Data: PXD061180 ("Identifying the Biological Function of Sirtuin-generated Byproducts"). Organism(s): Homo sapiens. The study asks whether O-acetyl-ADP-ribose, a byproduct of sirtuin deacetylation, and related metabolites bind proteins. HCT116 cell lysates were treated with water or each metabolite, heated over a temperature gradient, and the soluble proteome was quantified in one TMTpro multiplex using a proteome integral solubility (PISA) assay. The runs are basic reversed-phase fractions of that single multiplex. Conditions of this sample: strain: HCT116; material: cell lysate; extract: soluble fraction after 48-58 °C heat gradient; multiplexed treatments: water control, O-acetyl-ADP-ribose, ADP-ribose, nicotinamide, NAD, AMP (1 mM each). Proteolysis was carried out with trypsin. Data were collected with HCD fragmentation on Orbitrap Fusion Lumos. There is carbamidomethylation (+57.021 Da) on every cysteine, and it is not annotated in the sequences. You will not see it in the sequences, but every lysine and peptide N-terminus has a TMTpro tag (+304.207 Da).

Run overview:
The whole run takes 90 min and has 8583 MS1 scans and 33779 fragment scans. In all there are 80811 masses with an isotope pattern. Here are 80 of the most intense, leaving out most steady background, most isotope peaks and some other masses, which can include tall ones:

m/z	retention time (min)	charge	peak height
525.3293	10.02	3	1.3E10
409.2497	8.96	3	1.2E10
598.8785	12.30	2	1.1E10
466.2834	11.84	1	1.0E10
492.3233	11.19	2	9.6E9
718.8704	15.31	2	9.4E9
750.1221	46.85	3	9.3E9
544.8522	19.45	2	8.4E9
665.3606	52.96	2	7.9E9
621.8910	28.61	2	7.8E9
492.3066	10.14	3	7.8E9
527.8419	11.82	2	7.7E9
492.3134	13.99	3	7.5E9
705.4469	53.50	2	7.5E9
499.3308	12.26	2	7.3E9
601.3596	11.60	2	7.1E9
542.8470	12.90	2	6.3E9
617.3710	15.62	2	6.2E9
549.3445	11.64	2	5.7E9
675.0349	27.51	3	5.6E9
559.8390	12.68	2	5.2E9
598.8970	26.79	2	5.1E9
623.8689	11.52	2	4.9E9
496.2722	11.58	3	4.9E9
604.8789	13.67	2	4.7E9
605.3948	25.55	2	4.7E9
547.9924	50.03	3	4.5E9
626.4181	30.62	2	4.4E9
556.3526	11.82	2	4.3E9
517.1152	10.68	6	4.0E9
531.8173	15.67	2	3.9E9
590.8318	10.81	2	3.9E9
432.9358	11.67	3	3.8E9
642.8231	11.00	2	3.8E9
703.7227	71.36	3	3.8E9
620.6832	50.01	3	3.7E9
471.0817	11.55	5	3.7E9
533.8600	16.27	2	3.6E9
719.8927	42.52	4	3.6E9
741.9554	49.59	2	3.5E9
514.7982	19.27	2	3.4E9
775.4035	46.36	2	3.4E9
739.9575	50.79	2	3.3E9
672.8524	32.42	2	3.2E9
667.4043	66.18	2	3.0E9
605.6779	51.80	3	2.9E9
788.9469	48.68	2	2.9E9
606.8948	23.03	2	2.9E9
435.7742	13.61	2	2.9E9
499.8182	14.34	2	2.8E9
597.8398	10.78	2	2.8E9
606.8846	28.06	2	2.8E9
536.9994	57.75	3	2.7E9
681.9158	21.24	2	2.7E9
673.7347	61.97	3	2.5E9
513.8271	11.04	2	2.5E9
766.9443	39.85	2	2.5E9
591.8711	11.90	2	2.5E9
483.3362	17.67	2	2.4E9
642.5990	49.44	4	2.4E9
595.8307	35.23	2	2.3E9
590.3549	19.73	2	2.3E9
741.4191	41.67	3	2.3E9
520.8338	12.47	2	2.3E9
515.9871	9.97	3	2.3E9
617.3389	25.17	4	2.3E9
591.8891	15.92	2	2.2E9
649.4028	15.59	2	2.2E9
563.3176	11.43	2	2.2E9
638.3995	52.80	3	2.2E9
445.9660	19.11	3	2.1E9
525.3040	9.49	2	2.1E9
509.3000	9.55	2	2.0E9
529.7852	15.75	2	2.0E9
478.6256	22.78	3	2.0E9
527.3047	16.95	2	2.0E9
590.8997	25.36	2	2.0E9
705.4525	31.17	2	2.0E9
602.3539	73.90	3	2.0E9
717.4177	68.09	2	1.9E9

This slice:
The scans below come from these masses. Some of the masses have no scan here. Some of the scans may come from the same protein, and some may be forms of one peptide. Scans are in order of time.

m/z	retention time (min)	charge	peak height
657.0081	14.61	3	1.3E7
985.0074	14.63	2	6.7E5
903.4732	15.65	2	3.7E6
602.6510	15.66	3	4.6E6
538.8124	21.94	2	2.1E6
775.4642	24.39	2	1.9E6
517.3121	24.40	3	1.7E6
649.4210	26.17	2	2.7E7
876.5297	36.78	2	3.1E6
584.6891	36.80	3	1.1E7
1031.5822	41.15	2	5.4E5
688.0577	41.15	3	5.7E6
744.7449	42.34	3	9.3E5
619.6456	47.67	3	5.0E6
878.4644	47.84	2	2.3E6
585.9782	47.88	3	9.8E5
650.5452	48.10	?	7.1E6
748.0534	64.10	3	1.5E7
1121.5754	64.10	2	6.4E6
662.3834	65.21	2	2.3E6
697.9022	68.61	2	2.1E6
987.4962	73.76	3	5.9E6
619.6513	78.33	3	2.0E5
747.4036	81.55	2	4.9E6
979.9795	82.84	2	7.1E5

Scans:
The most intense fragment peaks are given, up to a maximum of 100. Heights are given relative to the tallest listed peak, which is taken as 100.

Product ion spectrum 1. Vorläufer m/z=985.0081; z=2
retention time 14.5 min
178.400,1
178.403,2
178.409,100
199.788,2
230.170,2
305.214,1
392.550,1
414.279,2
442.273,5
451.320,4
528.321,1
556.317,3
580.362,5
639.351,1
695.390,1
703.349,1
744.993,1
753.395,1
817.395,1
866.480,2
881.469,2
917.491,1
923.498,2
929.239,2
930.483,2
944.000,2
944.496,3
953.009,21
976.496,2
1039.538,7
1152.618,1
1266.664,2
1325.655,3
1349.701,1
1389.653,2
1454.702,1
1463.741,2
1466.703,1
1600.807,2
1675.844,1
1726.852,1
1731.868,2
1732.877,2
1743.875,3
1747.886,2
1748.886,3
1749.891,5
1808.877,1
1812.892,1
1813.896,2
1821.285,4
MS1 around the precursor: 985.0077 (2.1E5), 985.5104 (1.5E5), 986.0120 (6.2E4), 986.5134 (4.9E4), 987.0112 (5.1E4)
Peaks accounted for:
305.214	whole tag
414.279	a1
442.273	b1
451.320	y1
528.321	a2
556.317	b2
580.362	y2
639.351	b3-CH4SO
695.390	y3
703.349	b3
753.395	b4-CH4SO
817.395	b4
866.480	b5-CH4SO
881.469	y4
923.498	b6-CH4SO
930.483	b5
953.009	precursor-CH4SO 2+
976.496	precursor-NH3 2+
1039.538	y6
1152.618	y7
1266.664	y8
1325.655	b9-CH4SO
1349.701	y9-CH4SO
1389.653	b9
1454.702	b10-CH4SO
1463.741	y10-CH4SO
Best match: HNM[Oxidation]NIGTWDEK [0.99]
From: YTH domain-containing family protein 3 (YTHDF3, Q7Z739)

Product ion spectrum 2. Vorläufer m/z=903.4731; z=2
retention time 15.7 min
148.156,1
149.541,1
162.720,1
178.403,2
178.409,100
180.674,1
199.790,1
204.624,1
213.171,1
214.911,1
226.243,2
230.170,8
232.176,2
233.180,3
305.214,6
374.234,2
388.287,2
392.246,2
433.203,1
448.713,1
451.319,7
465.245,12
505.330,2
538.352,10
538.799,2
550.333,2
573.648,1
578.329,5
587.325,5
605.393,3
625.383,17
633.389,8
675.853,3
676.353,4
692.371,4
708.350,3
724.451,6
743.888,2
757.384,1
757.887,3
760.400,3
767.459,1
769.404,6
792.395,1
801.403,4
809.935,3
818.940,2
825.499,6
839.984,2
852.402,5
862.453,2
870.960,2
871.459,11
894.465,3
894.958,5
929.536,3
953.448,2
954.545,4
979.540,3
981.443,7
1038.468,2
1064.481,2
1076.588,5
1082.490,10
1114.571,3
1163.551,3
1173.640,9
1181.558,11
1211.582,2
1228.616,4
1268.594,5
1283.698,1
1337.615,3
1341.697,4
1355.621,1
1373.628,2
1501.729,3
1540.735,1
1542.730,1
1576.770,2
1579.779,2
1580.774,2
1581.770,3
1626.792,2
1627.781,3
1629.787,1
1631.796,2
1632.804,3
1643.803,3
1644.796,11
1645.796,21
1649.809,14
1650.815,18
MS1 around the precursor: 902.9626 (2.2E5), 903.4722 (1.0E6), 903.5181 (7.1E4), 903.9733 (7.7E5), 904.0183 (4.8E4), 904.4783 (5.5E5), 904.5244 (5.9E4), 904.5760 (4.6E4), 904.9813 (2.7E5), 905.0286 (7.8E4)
Peaks accounted for:
305.214	whole tag
451.319	y1
465.245	b1
538.352	y2
550.333	a2
578.329	b2
625.383	y3
692.371	b3
724.451	y4
825.499	y5
852.402	b4
894.465	precursor-H2O 2+
894.958	precursor-NH3 2+
953.448	a5
954.545	y6
981.443	b5
1064.481	b6-H2O
1082.490	b6
1114.571	y7
1163.551	b7-H2O
1181.558	b7
1211.582	y8-NH3
1228.616	y8
1268.594	b8
1337.615	b9-H2O
1341.697	y9
1355.621	b9
Best match: CLNCETVSSK [0.99]
From: Ubiquitin carboxyl-terminal hydrolase 46 (USP46, P62068)

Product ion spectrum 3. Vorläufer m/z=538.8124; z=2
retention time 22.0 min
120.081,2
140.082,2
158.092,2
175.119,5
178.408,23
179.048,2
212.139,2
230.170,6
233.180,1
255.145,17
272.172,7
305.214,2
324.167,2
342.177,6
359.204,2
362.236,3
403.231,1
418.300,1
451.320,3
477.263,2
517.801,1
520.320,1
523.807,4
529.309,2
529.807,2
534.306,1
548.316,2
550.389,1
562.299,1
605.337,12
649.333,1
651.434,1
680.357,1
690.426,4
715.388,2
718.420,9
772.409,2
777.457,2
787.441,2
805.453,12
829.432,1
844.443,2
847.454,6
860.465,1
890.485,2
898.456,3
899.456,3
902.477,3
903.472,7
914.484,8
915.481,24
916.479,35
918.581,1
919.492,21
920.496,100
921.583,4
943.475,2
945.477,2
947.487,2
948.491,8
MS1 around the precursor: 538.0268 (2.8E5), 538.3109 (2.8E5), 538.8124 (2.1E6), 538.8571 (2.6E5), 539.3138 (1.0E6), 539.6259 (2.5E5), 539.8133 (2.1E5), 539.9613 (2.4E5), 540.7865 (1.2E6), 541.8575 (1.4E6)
Peaks accounted for:
158.092	y1-NH3
175.119	y1
255.145	y2-NH3
272.172	y2
305.214	whole tag
342.177	y3-NH3
359.204	y3
362.236	b1
520.320	a2
529.309	y5
529.807	precursor-H2O 2+
548.316	b2
605.337	b3
690.426	a4
715.388	y6
718.420	b4
777.457	a5
787.441	b5-H2O
805.453	b5
Best match: GWGISPR [0.99]
From: Serine/threonine-protein phosphatase 2A catalytic subunit alpha isoform (PPP2CA, P67775) (or a close relative)

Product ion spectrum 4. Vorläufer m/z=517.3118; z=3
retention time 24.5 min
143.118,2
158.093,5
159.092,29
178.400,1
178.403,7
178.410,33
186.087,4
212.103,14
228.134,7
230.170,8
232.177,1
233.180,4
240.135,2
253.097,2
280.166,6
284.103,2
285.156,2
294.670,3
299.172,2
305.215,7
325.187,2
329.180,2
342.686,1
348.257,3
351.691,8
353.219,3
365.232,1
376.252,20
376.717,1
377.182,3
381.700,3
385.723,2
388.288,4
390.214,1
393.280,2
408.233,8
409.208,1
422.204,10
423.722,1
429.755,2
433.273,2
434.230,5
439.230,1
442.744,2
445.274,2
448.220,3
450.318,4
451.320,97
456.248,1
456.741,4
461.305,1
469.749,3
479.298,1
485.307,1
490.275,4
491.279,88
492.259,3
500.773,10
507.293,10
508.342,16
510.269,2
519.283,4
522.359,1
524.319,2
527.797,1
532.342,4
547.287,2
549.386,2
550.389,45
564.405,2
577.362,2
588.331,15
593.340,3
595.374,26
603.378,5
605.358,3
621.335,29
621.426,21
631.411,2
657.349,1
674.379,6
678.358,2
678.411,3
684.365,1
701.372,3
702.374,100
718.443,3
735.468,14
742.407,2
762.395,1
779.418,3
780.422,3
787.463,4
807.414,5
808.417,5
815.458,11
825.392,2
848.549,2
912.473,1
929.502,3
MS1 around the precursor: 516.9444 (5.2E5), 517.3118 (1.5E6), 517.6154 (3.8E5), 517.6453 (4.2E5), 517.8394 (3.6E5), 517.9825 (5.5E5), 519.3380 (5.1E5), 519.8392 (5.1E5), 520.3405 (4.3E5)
Peaks accounted for:
158.093	int. NA-CO
186.087	int. NA
212.103	int. PN
228.134	int. NL
285.156	int. NAV
299.172	int. LNA
305.215	whole tag
325.187	int. PNL
348.257	a1
376.252	b1
439.230	int. PNLN
451.320	y1
491.279	b2
510.269	int. PNLNA
550.389	y2
588.331	b3
621.426	y3
674.379	a4
684.365	b4-H2O
702.374	b4
718.443	y4-NH3
735.468	y4
787.463	a5
815.458	b5
848.549	y5
912.473	b6-NH3
929.502	b6
Best match: ADPNLNAVK [0.99]
From: Deubiquitinase MYSM1 (MYSM1, Q5VVJ2)

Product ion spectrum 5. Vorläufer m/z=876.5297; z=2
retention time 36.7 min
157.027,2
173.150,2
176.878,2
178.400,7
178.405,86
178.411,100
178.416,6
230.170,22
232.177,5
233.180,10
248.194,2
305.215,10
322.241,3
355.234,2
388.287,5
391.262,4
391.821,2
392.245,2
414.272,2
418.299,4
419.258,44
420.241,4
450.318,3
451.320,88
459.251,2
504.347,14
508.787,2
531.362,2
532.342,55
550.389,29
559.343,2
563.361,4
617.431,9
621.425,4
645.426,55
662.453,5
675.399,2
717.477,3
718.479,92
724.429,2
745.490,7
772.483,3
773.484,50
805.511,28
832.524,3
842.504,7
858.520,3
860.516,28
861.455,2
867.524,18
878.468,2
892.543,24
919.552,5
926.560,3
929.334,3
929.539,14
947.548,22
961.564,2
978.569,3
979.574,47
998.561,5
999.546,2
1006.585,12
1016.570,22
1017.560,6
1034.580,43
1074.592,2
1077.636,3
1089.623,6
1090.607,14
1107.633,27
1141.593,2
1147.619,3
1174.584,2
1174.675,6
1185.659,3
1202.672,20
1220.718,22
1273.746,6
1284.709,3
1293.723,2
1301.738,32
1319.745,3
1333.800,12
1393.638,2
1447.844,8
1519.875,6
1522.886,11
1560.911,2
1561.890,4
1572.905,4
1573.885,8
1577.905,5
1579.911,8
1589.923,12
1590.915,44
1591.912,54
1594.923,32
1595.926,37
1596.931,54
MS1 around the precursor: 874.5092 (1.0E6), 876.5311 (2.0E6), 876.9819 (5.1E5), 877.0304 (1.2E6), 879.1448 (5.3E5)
Peaks accounted for:
305.215	whole tag
355.234	int. LLQ
391.262	a1
419.258	b1
451.320	y1
504.347	a2
532.342	b2
550.389	y2
617.431	a3
621.425	y3
645.426	b3
718.479	y4
745.490	a4
773.484	b4
805.511	y5
832.524	a5
842.504	b5-H2O
860.516	b5
867.524	precursor-H2O 2+
892.543	y6
919.552	a6
929.539	b6-H2O
947.548	b6
961.564	y7-H2O
979.574	y7
1006.585	a7
1016.570	b7-H2O
1017.560	b7-NH3
1034.580	b7
1089.623	y8-H2O
1090.607	y8-NH3
1107.633	y8
1174.675	a9
1202.672	b9
1220.718	y9
1273.746	a10
1284.709	b10-NH3
1301.738	b10
1333.800	y10
Best match: NLLQSSSPAVK [0.99]
From: Coatomer subunit beta (COPB1, P53618)

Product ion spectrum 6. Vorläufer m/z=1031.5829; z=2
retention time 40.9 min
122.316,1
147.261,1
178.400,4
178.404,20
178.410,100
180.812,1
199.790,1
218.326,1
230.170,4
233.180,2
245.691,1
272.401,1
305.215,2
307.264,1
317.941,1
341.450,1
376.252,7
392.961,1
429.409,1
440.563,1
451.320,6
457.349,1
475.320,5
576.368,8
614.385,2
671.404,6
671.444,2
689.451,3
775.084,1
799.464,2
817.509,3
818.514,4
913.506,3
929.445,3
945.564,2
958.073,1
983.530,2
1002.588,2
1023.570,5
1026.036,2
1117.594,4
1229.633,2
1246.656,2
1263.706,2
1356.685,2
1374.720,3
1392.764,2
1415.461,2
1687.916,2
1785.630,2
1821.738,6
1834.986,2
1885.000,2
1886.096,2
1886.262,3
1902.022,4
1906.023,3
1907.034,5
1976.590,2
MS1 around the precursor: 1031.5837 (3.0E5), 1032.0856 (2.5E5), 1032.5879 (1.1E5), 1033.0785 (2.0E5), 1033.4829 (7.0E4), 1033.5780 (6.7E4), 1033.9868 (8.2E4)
Peaks accounted for:
305.215	whole tag
376.252	b1
451.320	y1
475.320	b2
576.368	b3
614.385	y2
671.404	y3
671.444	b4-H2O
689.451	b4
799.464	y4
817.509	b5
818.514	b5 isotope
913.506	y5
945.564	b6
1002.588	b7
1117.594	y7
1263.706	b9
1356.685	y9-NH3
Best match: AVTLQQGFNQGYK [0.99]
From: Protein YAE1 homolog (YAE1, Q9NRH1)

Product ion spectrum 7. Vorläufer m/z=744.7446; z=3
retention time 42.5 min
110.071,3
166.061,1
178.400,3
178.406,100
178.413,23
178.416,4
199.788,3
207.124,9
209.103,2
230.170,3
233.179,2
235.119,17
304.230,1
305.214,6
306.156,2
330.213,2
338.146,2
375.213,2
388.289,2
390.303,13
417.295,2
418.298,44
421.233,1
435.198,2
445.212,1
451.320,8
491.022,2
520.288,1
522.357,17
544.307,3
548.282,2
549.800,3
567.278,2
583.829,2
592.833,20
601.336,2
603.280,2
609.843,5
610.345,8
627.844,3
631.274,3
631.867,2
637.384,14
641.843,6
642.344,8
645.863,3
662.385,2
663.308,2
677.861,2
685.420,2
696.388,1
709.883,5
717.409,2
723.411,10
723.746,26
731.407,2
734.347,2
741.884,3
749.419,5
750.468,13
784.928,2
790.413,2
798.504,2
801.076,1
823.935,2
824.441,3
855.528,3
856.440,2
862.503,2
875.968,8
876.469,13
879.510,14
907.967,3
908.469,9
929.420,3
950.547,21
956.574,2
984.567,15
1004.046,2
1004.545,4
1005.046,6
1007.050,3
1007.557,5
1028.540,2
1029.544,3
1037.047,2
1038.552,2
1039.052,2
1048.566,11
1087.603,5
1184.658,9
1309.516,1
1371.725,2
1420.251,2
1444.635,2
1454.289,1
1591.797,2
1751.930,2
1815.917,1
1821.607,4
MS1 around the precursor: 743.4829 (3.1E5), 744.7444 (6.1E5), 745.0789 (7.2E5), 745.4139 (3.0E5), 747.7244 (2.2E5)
Peaks accounted for:
110.071	immonium H
305.214	whole tag
306.156	int. PHA
338.146	int. HAE
390.303	a1
418.298	b1
435.198	int. EPHA
445.212	int. PM[Oxidation]SL
451.320	y1
522.357	y2
544.307	y7 2+
548.282	int. PHAEL
583.829	y8-H2O 2+
592.833	y8 2+
631.274	int. PM[Oxidation]SLGE
637.384	y3
641.843	b9 2+
642.344	b9 2+ isotope
662.385	b3
663.308	int. PHAELD
685.420	b4-CH4SO
723.411	precursor-CH4SO 3+
731.407	b4-H2O
741.884	b11 2+
749.419	b4
750.468	y4
798.504	b5-CH4SO
855.528	b6-CH4SO
862.503	b5
875.968	y14-CH4SO 2+
876.469	y14-CH4SO 2+ isotope
879.510	y5
907.967	y14 2+
950.547	y6
984.567	b7-CH4SO
1048.566	b7
1087.603	y7
1184.658	y8
Best match: IPM[Oxidation]SLGEPHAELDAK [0.99]
From: PIH1 domain-containing protein 1 (PIH1D1, Q9NWS0)

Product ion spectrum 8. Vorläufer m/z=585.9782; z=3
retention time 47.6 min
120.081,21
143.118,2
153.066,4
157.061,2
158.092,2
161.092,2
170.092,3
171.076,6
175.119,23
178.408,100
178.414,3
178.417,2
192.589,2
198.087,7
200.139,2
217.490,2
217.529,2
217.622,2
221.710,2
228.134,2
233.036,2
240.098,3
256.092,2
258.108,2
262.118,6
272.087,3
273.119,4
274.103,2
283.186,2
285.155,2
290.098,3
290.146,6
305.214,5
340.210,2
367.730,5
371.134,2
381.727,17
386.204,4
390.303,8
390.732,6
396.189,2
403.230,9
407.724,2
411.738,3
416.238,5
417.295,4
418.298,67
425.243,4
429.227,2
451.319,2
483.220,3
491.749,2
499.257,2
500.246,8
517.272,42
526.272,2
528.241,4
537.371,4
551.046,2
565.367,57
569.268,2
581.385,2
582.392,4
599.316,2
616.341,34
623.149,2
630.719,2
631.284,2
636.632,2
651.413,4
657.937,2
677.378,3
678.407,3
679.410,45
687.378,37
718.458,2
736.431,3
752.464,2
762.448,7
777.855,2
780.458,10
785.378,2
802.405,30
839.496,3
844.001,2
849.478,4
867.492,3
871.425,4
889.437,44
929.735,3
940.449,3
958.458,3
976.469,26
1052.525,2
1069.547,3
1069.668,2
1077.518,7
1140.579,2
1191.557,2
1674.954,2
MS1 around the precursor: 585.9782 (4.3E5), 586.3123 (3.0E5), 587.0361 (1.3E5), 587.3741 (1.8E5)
Peaks accounted for:
120.081	immonium F
158.092	y1-NH3
175.119	y1
200.139	int. NL-CO
228.134	int. NL
256.092	int. SDA-H2O
262.118	int. FN
272.087	int. SSD-H2O
273.119	y2-NH3
274.103	int. SDA
285.155	int. AVN
290.098	int. SSD
290.146	y2
305.214	whole tag
386.204	y3-NH3
390.303	a1
403.230	y3
418.298	b1
499.257	y4-H2O
500.246	y4-NH3
517.272	y4
537.371	a2
565.367	b2
599.316	y5-NH3
616.341	y5
651.413	a3
679.410	b3
687.378	y6
752.464	a4
762.448	b4-H2O
780.458	b4
785.378	y7-NH3
802.405	y7
839.496	a5
849.478	b5-H2O
867.492	b5
871.425	y8-H2O
889.437	y8
958.458	y9-H2O
976.469	y9
1052.525	b7-NH3
1069.547	b7
1077.518	y10
1140.579	b8
1191.557	y11
Best match: LFNTSSDAVNLDR [0.99]
From: Ubiquitin carboxyl-terminal hydrolase 46 (USP46, P62068)

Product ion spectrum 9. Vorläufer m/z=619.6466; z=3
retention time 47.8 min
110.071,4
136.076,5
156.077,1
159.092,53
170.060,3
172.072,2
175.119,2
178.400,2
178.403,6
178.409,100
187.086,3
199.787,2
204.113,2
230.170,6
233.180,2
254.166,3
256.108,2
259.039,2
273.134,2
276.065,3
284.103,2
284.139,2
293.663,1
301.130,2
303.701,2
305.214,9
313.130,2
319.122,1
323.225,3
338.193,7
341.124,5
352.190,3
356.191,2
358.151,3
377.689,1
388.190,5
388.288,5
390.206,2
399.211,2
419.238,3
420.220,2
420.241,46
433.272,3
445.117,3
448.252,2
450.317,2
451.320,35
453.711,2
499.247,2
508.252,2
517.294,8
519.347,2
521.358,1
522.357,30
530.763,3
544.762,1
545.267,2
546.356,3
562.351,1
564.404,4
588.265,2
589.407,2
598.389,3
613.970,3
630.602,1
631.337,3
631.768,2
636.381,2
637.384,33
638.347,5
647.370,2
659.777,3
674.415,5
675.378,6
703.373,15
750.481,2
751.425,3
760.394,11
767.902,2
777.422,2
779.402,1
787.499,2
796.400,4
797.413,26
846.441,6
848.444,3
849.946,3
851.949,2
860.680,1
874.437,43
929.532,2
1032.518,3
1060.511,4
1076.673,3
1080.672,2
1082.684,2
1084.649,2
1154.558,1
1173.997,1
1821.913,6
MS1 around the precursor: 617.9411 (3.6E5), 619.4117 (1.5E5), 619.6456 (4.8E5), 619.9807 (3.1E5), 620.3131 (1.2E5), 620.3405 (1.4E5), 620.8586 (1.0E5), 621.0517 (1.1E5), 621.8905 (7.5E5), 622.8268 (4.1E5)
Peaks accounted for:
159.092	immonium W
172.072	int. GN
273.134	int. NW-CO
276.065	int. CD
284.139	int. PW
301.130	int. NW
305.214	whole tag
358.151	int. WGN
390.206	y4-H2O 2+
399.211	y4 2+
420.241	b1
451.320	y1
517.294	b2
522.357	y2
613.970	precursor-NH3 3+
637.384	y3
675.378	a3
703.373	b3
760.394	b4
779.402	y4-H2O
797.413	y4
846.441	a5
874.437	b5
1032.518	a6
1060.511	b6
1154.558	y7
Best match: DPWGNWCDAK [0.99]
From: Deubiquitinase MYSM1 (MYSM1, Q5VVJ2)

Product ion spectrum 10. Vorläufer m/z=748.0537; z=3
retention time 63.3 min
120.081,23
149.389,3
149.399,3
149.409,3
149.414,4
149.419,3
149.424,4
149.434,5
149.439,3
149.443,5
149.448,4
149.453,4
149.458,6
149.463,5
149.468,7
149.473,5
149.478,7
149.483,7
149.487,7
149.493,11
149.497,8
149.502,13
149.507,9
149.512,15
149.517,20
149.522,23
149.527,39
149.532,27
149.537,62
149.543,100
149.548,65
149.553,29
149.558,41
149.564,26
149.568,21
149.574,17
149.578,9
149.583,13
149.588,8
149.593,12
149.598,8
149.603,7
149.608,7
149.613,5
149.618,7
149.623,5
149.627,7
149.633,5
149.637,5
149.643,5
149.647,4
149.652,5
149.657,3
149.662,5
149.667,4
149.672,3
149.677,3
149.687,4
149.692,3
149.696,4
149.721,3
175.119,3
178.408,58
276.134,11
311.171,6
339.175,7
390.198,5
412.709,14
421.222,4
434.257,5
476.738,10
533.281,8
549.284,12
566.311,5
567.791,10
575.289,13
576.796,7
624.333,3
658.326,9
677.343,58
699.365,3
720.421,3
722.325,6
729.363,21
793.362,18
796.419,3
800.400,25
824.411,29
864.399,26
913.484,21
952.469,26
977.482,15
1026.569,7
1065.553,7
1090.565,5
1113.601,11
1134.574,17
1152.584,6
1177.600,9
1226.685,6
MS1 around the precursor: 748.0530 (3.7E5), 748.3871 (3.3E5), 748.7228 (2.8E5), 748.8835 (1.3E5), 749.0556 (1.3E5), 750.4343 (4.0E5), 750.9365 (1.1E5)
Peaks accounted for:
120.081	immonium F
175.119	y1
434.257	b1
549.284	b2
575.289	y5
658.326	y6-CH4SO
677.343	b3
722.325	y6
729.363	y7-CH4SO
793.362	y7
796.419	a4
800.400	y8-CH4SO
824.411	b4
864.399	y8
913.484	y9-CH4SO
952.469	b5
977.482	y9
1026.569	y10-CH4SO
1065.553	b6
1090.565	y10
1113.601	y11-CH4SO
1134.574	b7-H2O
1152.584	b7
1177.600	y11
1226.685	y12-CH4SO
Best match: EDQFQLSLLAAM[Oxidation]GNTQR [0.99]
From: Coatomer subunit beta (COPB1, P53618)

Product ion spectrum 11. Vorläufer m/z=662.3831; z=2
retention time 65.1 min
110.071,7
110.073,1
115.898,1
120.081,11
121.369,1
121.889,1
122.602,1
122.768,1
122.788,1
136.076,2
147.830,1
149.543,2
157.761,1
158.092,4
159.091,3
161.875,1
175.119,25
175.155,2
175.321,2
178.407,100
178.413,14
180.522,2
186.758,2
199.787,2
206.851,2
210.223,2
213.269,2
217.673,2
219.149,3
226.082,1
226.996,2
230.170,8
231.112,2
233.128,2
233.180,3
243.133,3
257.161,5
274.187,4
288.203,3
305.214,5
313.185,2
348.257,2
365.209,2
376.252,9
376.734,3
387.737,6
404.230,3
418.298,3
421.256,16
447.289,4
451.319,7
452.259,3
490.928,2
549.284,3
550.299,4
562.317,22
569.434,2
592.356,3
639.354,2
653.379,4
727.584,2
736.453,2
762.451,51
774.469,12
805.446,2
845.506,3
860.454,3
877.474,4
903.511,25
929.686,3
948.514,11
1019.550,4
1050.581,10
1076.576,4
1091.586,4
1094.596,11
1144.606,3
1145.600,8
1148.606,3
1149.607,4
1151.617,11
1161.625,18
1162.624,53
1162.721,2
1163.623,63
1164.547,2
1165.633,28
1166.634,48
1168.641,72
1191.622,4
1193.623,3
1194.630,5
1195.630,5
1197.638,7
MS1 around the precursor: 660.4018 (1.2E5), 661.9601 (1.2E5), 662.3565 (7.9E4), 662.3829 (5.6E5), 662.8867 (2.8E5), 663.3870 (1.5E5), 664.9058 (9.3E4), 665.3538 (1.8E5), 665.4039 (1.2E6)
Peaks accounted for:
120.081	immonium F
158.092	y1-NH3
175.119	y1
257.161	y2-NH3
274.187	y2
305.214	whole tag
348.257	a1
376.252	b1
404.230	y3-NH3
421.256	y3
447.289	b2
550.299	y4
562.317	b3
653.379	precursor-H2O 2+
762.451	y6
774.469	b5
860.454	y7-NH3
877.474	y7
903.511	b6
948.514	y8
1050.581	b7
Best match: AADVLEFVR [0.99]
From: Coatomer subunit beta (COPB1, P53618)

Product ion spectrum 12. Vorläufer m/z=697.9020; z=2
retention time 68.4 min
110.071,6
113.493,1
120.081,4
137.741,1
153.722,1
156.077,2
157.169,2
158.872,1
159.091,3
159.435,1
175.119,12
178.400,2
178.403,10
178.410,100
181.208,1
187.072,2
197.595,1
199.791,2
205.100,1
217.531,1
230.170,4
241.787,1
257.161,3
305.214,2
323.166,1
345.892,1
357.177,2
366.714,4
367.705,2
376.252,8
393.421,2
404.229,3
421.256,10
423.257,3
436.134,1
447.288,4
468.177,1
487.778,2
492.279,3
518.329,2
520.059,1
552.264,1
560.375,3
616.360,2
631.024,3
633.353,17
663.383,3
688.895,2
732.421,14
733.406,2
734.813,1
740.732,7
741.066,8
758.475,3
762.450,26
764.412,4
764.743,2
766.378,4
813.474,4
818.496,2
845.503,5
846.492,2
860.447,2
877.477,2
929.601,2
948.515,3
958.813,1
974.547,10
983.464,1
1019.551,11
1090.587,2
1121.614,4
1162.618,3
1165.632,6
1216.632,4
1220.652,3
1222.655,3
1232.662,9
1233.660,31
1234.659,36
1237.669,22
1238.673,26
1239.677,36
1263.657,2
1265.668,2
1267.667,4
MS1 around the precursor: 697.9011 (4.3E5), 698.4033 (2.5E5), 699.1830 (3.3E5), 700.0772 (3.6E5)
Compared with scan 11, this peptide measures about 71.04 Da heavier. Recurring here: that scan's b1, b2, y1, y3, y6, y7 and y8. Shifted by that mass: that scan's b3 to 633.353 (b4 here), b5 to 845.503 (b6 here), b6 to 974.547 (b7 here), b7 to 1121.614 (b8 here).
Peaks accounted for:
120.081	immonium F
175.119	y1
257.161	y2-NH3
305.214	whole tag
357.177	int. AADV
376.252	b1
404.229	y3-NH3
421.256	y3
447.288	b2
518.329	b3
633.353	b4
663.383	y5
688.895	precursor-H2O 2+
732.421	b5
762.450	y6
845.503	b6
860.447	y7-NH3
877.477	y7
948.515	y8
974.547	b7
1019.551	y9
1121.614	b8
Best match: AAADVLEFVR [0.99]
From: Coatomer subunit beta (COPB1, P53618)

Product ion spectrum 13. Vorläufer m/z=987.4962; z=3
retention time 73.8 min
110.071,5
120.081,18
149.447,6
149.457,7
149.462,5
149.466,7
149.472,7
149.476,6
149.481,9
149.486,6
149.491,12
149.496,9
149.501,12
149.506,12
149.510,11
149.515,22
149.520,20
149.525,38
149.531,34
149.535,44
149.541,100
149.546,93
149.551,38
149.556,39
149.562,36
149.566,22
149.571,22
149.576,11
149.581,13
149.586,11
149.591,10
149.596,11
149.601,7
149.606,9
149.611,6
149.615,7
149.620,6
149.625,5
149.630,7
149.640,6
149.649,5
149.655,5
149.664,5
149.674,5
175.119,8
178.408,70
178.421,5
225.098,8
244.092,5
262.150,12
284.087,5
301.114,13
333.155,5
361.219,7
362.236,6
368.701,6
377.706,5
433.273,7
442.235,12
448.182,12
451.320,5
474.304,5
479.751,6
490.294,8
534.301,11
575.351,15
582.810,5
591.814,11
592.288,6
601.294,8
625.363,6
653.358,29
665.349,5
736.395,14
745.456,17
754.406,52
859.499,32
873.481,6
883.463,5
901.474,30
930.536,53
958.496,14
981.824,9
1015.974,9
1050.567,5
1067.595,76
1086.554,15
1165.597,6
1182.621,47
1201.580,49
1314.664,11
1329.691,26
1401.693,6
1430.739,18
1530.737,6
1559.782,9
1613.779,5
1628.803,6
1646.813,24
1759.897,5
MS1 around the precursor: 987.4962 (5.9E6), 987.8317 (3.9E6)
Peaks accounted for:
110.071	immonium H
120.081	immonium F
175.119	y1
244.092	int. QD
262.150	y2
301.114	int. GQD
333.155	int. FGQ
361.219	y3
362.236	b1
433.273	b2
448.182	int. FGQD
474.304	y4
490.294	b3
534.301	y10 2+
575.351	y5
582.810	y11-H2O 2+
591.814	y11 2+
625.363	a4
653.358	b4
665.349	y12 2+
736.395	b5-H2O
745.456	y7
754.406	b5
859.499	y8
873.481	a6
883.463	b6-H2O
901.474	b6
930.536	y9
958.496	b7
981.824	precursor-NH3 3+
1015.974	b16 2+
1050.567	y10-NH3
1067.595	y10
1086.554	b8
1165.597	y11-NH3
1182.621	y11
1201.580	b9
1314.664	b10
1329.691	y12
1401.693	b11
1430.739	y13
1530.737	b12
1559.782	y14
1613.779	b13-H2O
1628.803	y15-H2O
1646.813	y15
1759.897	y16
Best match: GAGYTFGQDISETFN[Deamidated]HANGLTLVSR [0.99]
From: Serine/threonine-protein phosphatase 2A catalytic subunit alpha isoform (PPP2CA, P67775) (or a close relative)

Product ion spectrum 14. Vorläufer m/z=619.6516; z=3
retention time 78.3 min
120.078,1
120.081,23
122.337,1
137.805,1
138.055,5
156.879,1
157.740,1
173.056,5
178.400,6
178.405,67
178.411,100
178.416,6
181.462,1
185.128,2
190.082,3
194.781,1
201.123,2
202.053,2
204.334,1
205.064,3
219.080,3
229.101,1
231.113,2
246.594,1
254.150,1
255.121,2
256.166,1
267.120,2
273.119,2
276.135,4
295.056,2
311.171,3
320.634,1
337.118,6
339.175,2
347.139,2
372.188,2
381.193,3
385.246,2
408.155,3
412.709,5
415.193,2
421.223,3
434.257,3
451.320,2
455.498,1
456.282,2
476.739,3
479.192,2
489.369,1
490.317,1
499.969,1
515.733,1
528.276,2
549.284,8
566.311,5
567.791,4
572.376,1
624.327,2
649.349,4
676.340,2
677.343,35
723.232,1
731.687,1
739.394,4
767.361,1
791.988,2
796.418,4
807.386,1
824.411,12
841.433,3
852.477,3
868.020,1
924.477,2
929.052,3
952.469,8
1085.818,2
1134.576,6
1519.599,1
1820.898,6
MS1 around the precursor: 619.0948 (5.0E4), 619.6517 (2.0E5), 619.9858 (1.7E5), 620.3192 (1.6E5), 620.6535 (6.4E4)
Relative to scan 10, the neutral mass is about 385.21 Da lighter. The peaks in common include that scan's b1, b2, b3, b4 and b5. Shifted by that mass: that scan's y5 to 190.082 (y2 here), y6 to 337.118 (y3 here), y7 to 408.155 (y4 here), y8 to 479.192 (y5 here).
Peaks accounted for:
120.081	immonium F
173.056	y2-NH3
190.082	y2
256.166	int. LAA
273.119	y3-CH4SO
337.118	y3
347.139	int. AAM[Oxidation]G
385.246	int. SLLA
408.155	y4
415.193	y5-CH4SO
434.257	b1
479.192	y5
528.276	y6-CH4SO
549.284	b2
649.349	a3
677.343	b3
796.418	a4
807.386	b4-NH3
824.411	b4
924.477	a5
952.469	b5
1134.576	b7-H2O
Best match: EDQFQLSLLAAM[Oxidation]GN [0.99]
From: Coatomer subunit beta (COPB1, P53618)

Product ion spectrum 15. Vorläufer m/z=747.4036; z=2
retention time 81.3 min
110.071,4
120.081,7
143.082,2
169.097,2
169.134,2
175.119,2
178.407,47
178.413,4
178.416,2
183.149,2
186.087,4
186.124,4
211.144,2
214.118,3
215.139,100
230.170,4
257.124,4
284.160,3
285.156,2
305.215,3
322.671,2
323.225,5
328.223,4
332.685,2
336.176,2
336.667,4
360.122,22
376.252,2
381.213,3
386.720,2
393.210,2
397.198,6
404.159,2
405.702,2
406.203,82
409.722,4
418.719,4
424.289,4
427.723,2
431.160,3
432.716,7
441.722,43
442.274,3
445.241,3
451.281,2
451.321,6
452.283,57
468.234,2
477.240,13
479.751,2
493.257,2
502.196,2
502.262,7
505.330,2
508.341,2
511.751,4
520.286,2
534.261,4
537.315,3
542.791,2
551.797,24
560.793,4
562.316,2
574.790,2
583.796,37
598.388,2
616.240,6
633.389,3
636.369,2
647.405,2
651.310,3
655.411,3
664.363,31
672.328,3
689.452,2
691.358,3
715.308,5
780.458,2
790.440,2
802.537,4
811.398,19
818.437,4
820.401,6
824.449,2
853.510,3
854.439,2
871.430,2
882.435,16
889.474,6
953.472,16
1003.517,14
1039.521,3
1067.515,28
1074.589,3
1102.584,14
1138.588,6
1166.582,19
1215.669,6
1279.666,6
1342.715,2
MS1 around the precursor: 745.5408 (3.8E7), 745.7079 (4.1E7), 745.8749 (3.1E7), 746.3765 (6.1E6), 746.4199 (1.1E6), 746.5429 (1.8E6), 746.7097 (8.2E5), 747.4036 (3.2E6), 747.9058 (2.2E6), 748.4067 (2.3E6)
Peaks accounted for:
120.081	immonium F
215.139	y2
257.124	int. AAN
285.156	int. ANV
305.215	whole tag
328.223	y3
360.122	int. PDM[Oxidation]
404.159	int. M[Oxidation]AAN
424.289	a1
431.160	int. PDM[Oxidation]A
452.283	b1
502.196	int. PDM[Oxidation]AA
616.240	int. PDM[Oxidation]AAN
636.369	a3
664.363	b3
811.398	b4
818.437	b5-CH4SO
854.439	a5
882.435	b5
889.474	b6-CH4SO
953.472	b6
1003.517	b7-CH4SO
1039.521	a7
1067.515	b7
1102.584	b8-CH4SO
1138.588	a8
1166.582	b8
1215.669	b9-CH4SO
1279.666	b9
Best match: FPDM[Oxidation]AANVIPV [0.99]
From: Coatomer subunit beta (COPB1, P53618)

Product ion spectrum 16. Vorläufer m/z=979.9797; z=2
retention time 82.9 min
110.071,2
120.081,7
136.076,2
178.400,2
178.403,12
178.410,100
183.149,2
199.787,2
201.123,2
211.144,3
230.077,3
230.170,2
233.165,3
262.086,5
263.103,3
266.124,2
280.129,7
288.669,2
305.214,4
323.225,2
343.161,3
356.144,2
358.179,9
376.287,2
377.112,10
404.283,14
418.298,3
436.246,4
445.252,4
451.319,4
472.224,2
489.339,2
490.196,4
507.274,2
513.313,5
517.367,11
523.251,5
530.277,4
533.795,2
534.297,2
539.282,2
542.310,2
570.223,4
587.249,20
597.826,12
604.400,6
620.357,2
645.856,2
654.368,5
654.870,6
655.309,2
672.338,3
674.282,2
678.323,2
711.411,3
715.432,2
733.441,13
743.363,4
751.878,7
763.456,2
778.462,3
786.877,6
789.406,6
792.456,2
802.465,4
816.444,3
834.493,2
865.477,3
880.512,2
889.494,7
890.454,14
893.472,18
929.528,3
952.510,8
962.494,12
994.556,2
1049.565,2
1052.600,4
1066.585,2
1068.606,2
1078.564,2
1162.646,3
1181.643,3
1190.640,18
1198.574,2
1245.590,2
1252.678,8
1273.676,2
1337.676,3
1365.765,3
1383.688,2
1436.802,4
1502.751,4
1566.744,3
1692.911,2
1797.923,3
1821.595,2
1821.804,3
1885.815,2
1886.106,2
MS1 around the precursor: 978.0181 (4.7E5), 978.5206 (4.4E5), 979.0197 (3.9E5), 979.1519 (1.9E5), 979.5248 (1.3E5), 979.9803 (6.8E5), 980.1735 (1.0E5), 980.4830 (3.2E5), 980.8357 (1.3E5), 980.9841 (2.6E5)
Peaks accounted for:
120.081	immonium F
263.103	y2-NH3
280.129	y2
305.214	whole tag
343.161	int. NDI
358.179	int. PLM[Oxidation]
376.287	a1
377.112	int. SEC
404.283	b1
472.224	int. PLM[Oxidation]N
490.196	int. LSEC
517.367	b2
587.249	int. PLM[Oxidation]ND
604.400	b3
715.432	b4-H2O
733.441	b4
865.477	a5
893.472	b5
962.494	b6-H2O
1162.646	a8
1190.640	b8
1273.676	b9-CH4SO
1337.676	b9
1502.751	b11-CH4SO
1566.744	b11
Best match: VLSECSPLM[Oxidation]NDIFN [0.99]
From: Coatomer subunit beta (COPB1, P53618)

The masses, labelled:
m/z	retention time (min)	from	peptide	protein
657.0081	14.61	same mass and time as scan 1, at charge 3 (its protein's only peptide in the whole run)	HNM[Oxidation]NIGTWDEK	YTHDF3 (rests on one peptide)
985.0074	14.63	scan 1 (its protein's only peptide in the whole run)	HNM[Oxidation]NIGTWDEK	YTHDF3 (rests on one peptide)
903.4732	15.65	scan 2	CLNCETVSSK	USP46
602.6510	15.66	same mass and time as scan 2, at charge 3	CLNCETVSSK	USP46
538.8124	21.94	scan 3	GWGISPR	PPP2CA (or a close relative)
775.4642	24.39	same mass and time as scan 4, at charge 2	ADPNLNAVK	MYSM1
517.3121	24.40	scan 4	ADPNLNAVK	MYSM1
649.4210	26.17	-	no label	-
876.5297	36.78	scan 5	NLLQSSSPAVK	COPB1
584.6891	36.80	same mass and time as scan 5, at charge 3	NLLQSSSPAVK	COPB1
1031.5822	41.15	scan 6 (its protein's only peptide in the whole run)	AVTLQQGFNQGYK	YAE1 (rests on one peptide)
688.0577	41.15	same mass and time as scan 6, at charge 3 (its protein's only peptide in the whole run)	AVTLQQGFNQGYK	YAE1 (rests on one peptide)
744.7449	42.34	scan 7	IPM[Oxidation]SLGEPHAELDAK	PIH1D1
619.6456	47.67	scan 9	DPWGNWCDAK	MYSM1
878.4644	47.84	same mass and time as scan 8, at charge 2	LFNTSSDAVNLDR	USP46
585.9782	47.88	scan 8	LFNTSSDAVNLDR	USP46
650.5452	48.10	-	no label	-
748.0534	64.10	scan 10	EDQFQLSLLAAM[Oxidation]GNTQR	COPB1
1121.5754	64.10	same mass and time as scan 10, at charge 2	EDQFQLSLLAAM[Oxidation]GNTQR	COPB1
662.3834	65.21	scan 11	AADVLEFVR	COPB1
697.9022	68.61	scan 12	AAADVLEFVR	COPB1
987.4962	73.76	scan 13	GAGYTFGQDISETFN[Deamidated]HANGLTLVSR	PPP2CA (or a close relative)
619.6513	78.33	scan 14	EDQFQLSLLAAM[Oxidation]GN	COPB1
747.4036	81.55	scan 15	FPDM[Oxidation]AANVIPV	COPB1
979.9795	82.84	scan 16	VLSECSPLM[Oxidation]NDIFN	COPB1

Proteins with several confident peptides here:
- Scans 2 and 8: 2 peptides of Ubiquitin carboxyl-terminal hydrolase 46 (USP46, P62068). These scans cover residues 182-191 and 282-294 of its 366 residues.
- Scans 3 and 13: 2 peptides of Serine/threonine-protein phosphatase 2A catalytic subunit alpha isoform (PPP2CA, P67775). These scans cover residues 208-239 of its 309 residues. Each could also come from a close relative.
- Scans 4 and 9: 2 peptides of Deubiquitinase MYSM1 (MYSM1, Q5VVJ2). These scans cover residues 205-213 and 507-516 of its 828 residues.
- Scans 5, 10, 11, 12, 14, 15 and 16: 7 peptides of Coatomer subunit beta (COPB1, P53618). These scans cover residues 251-261, 394-404, 416-425, 619-632 and 686-702 of its 953 residues.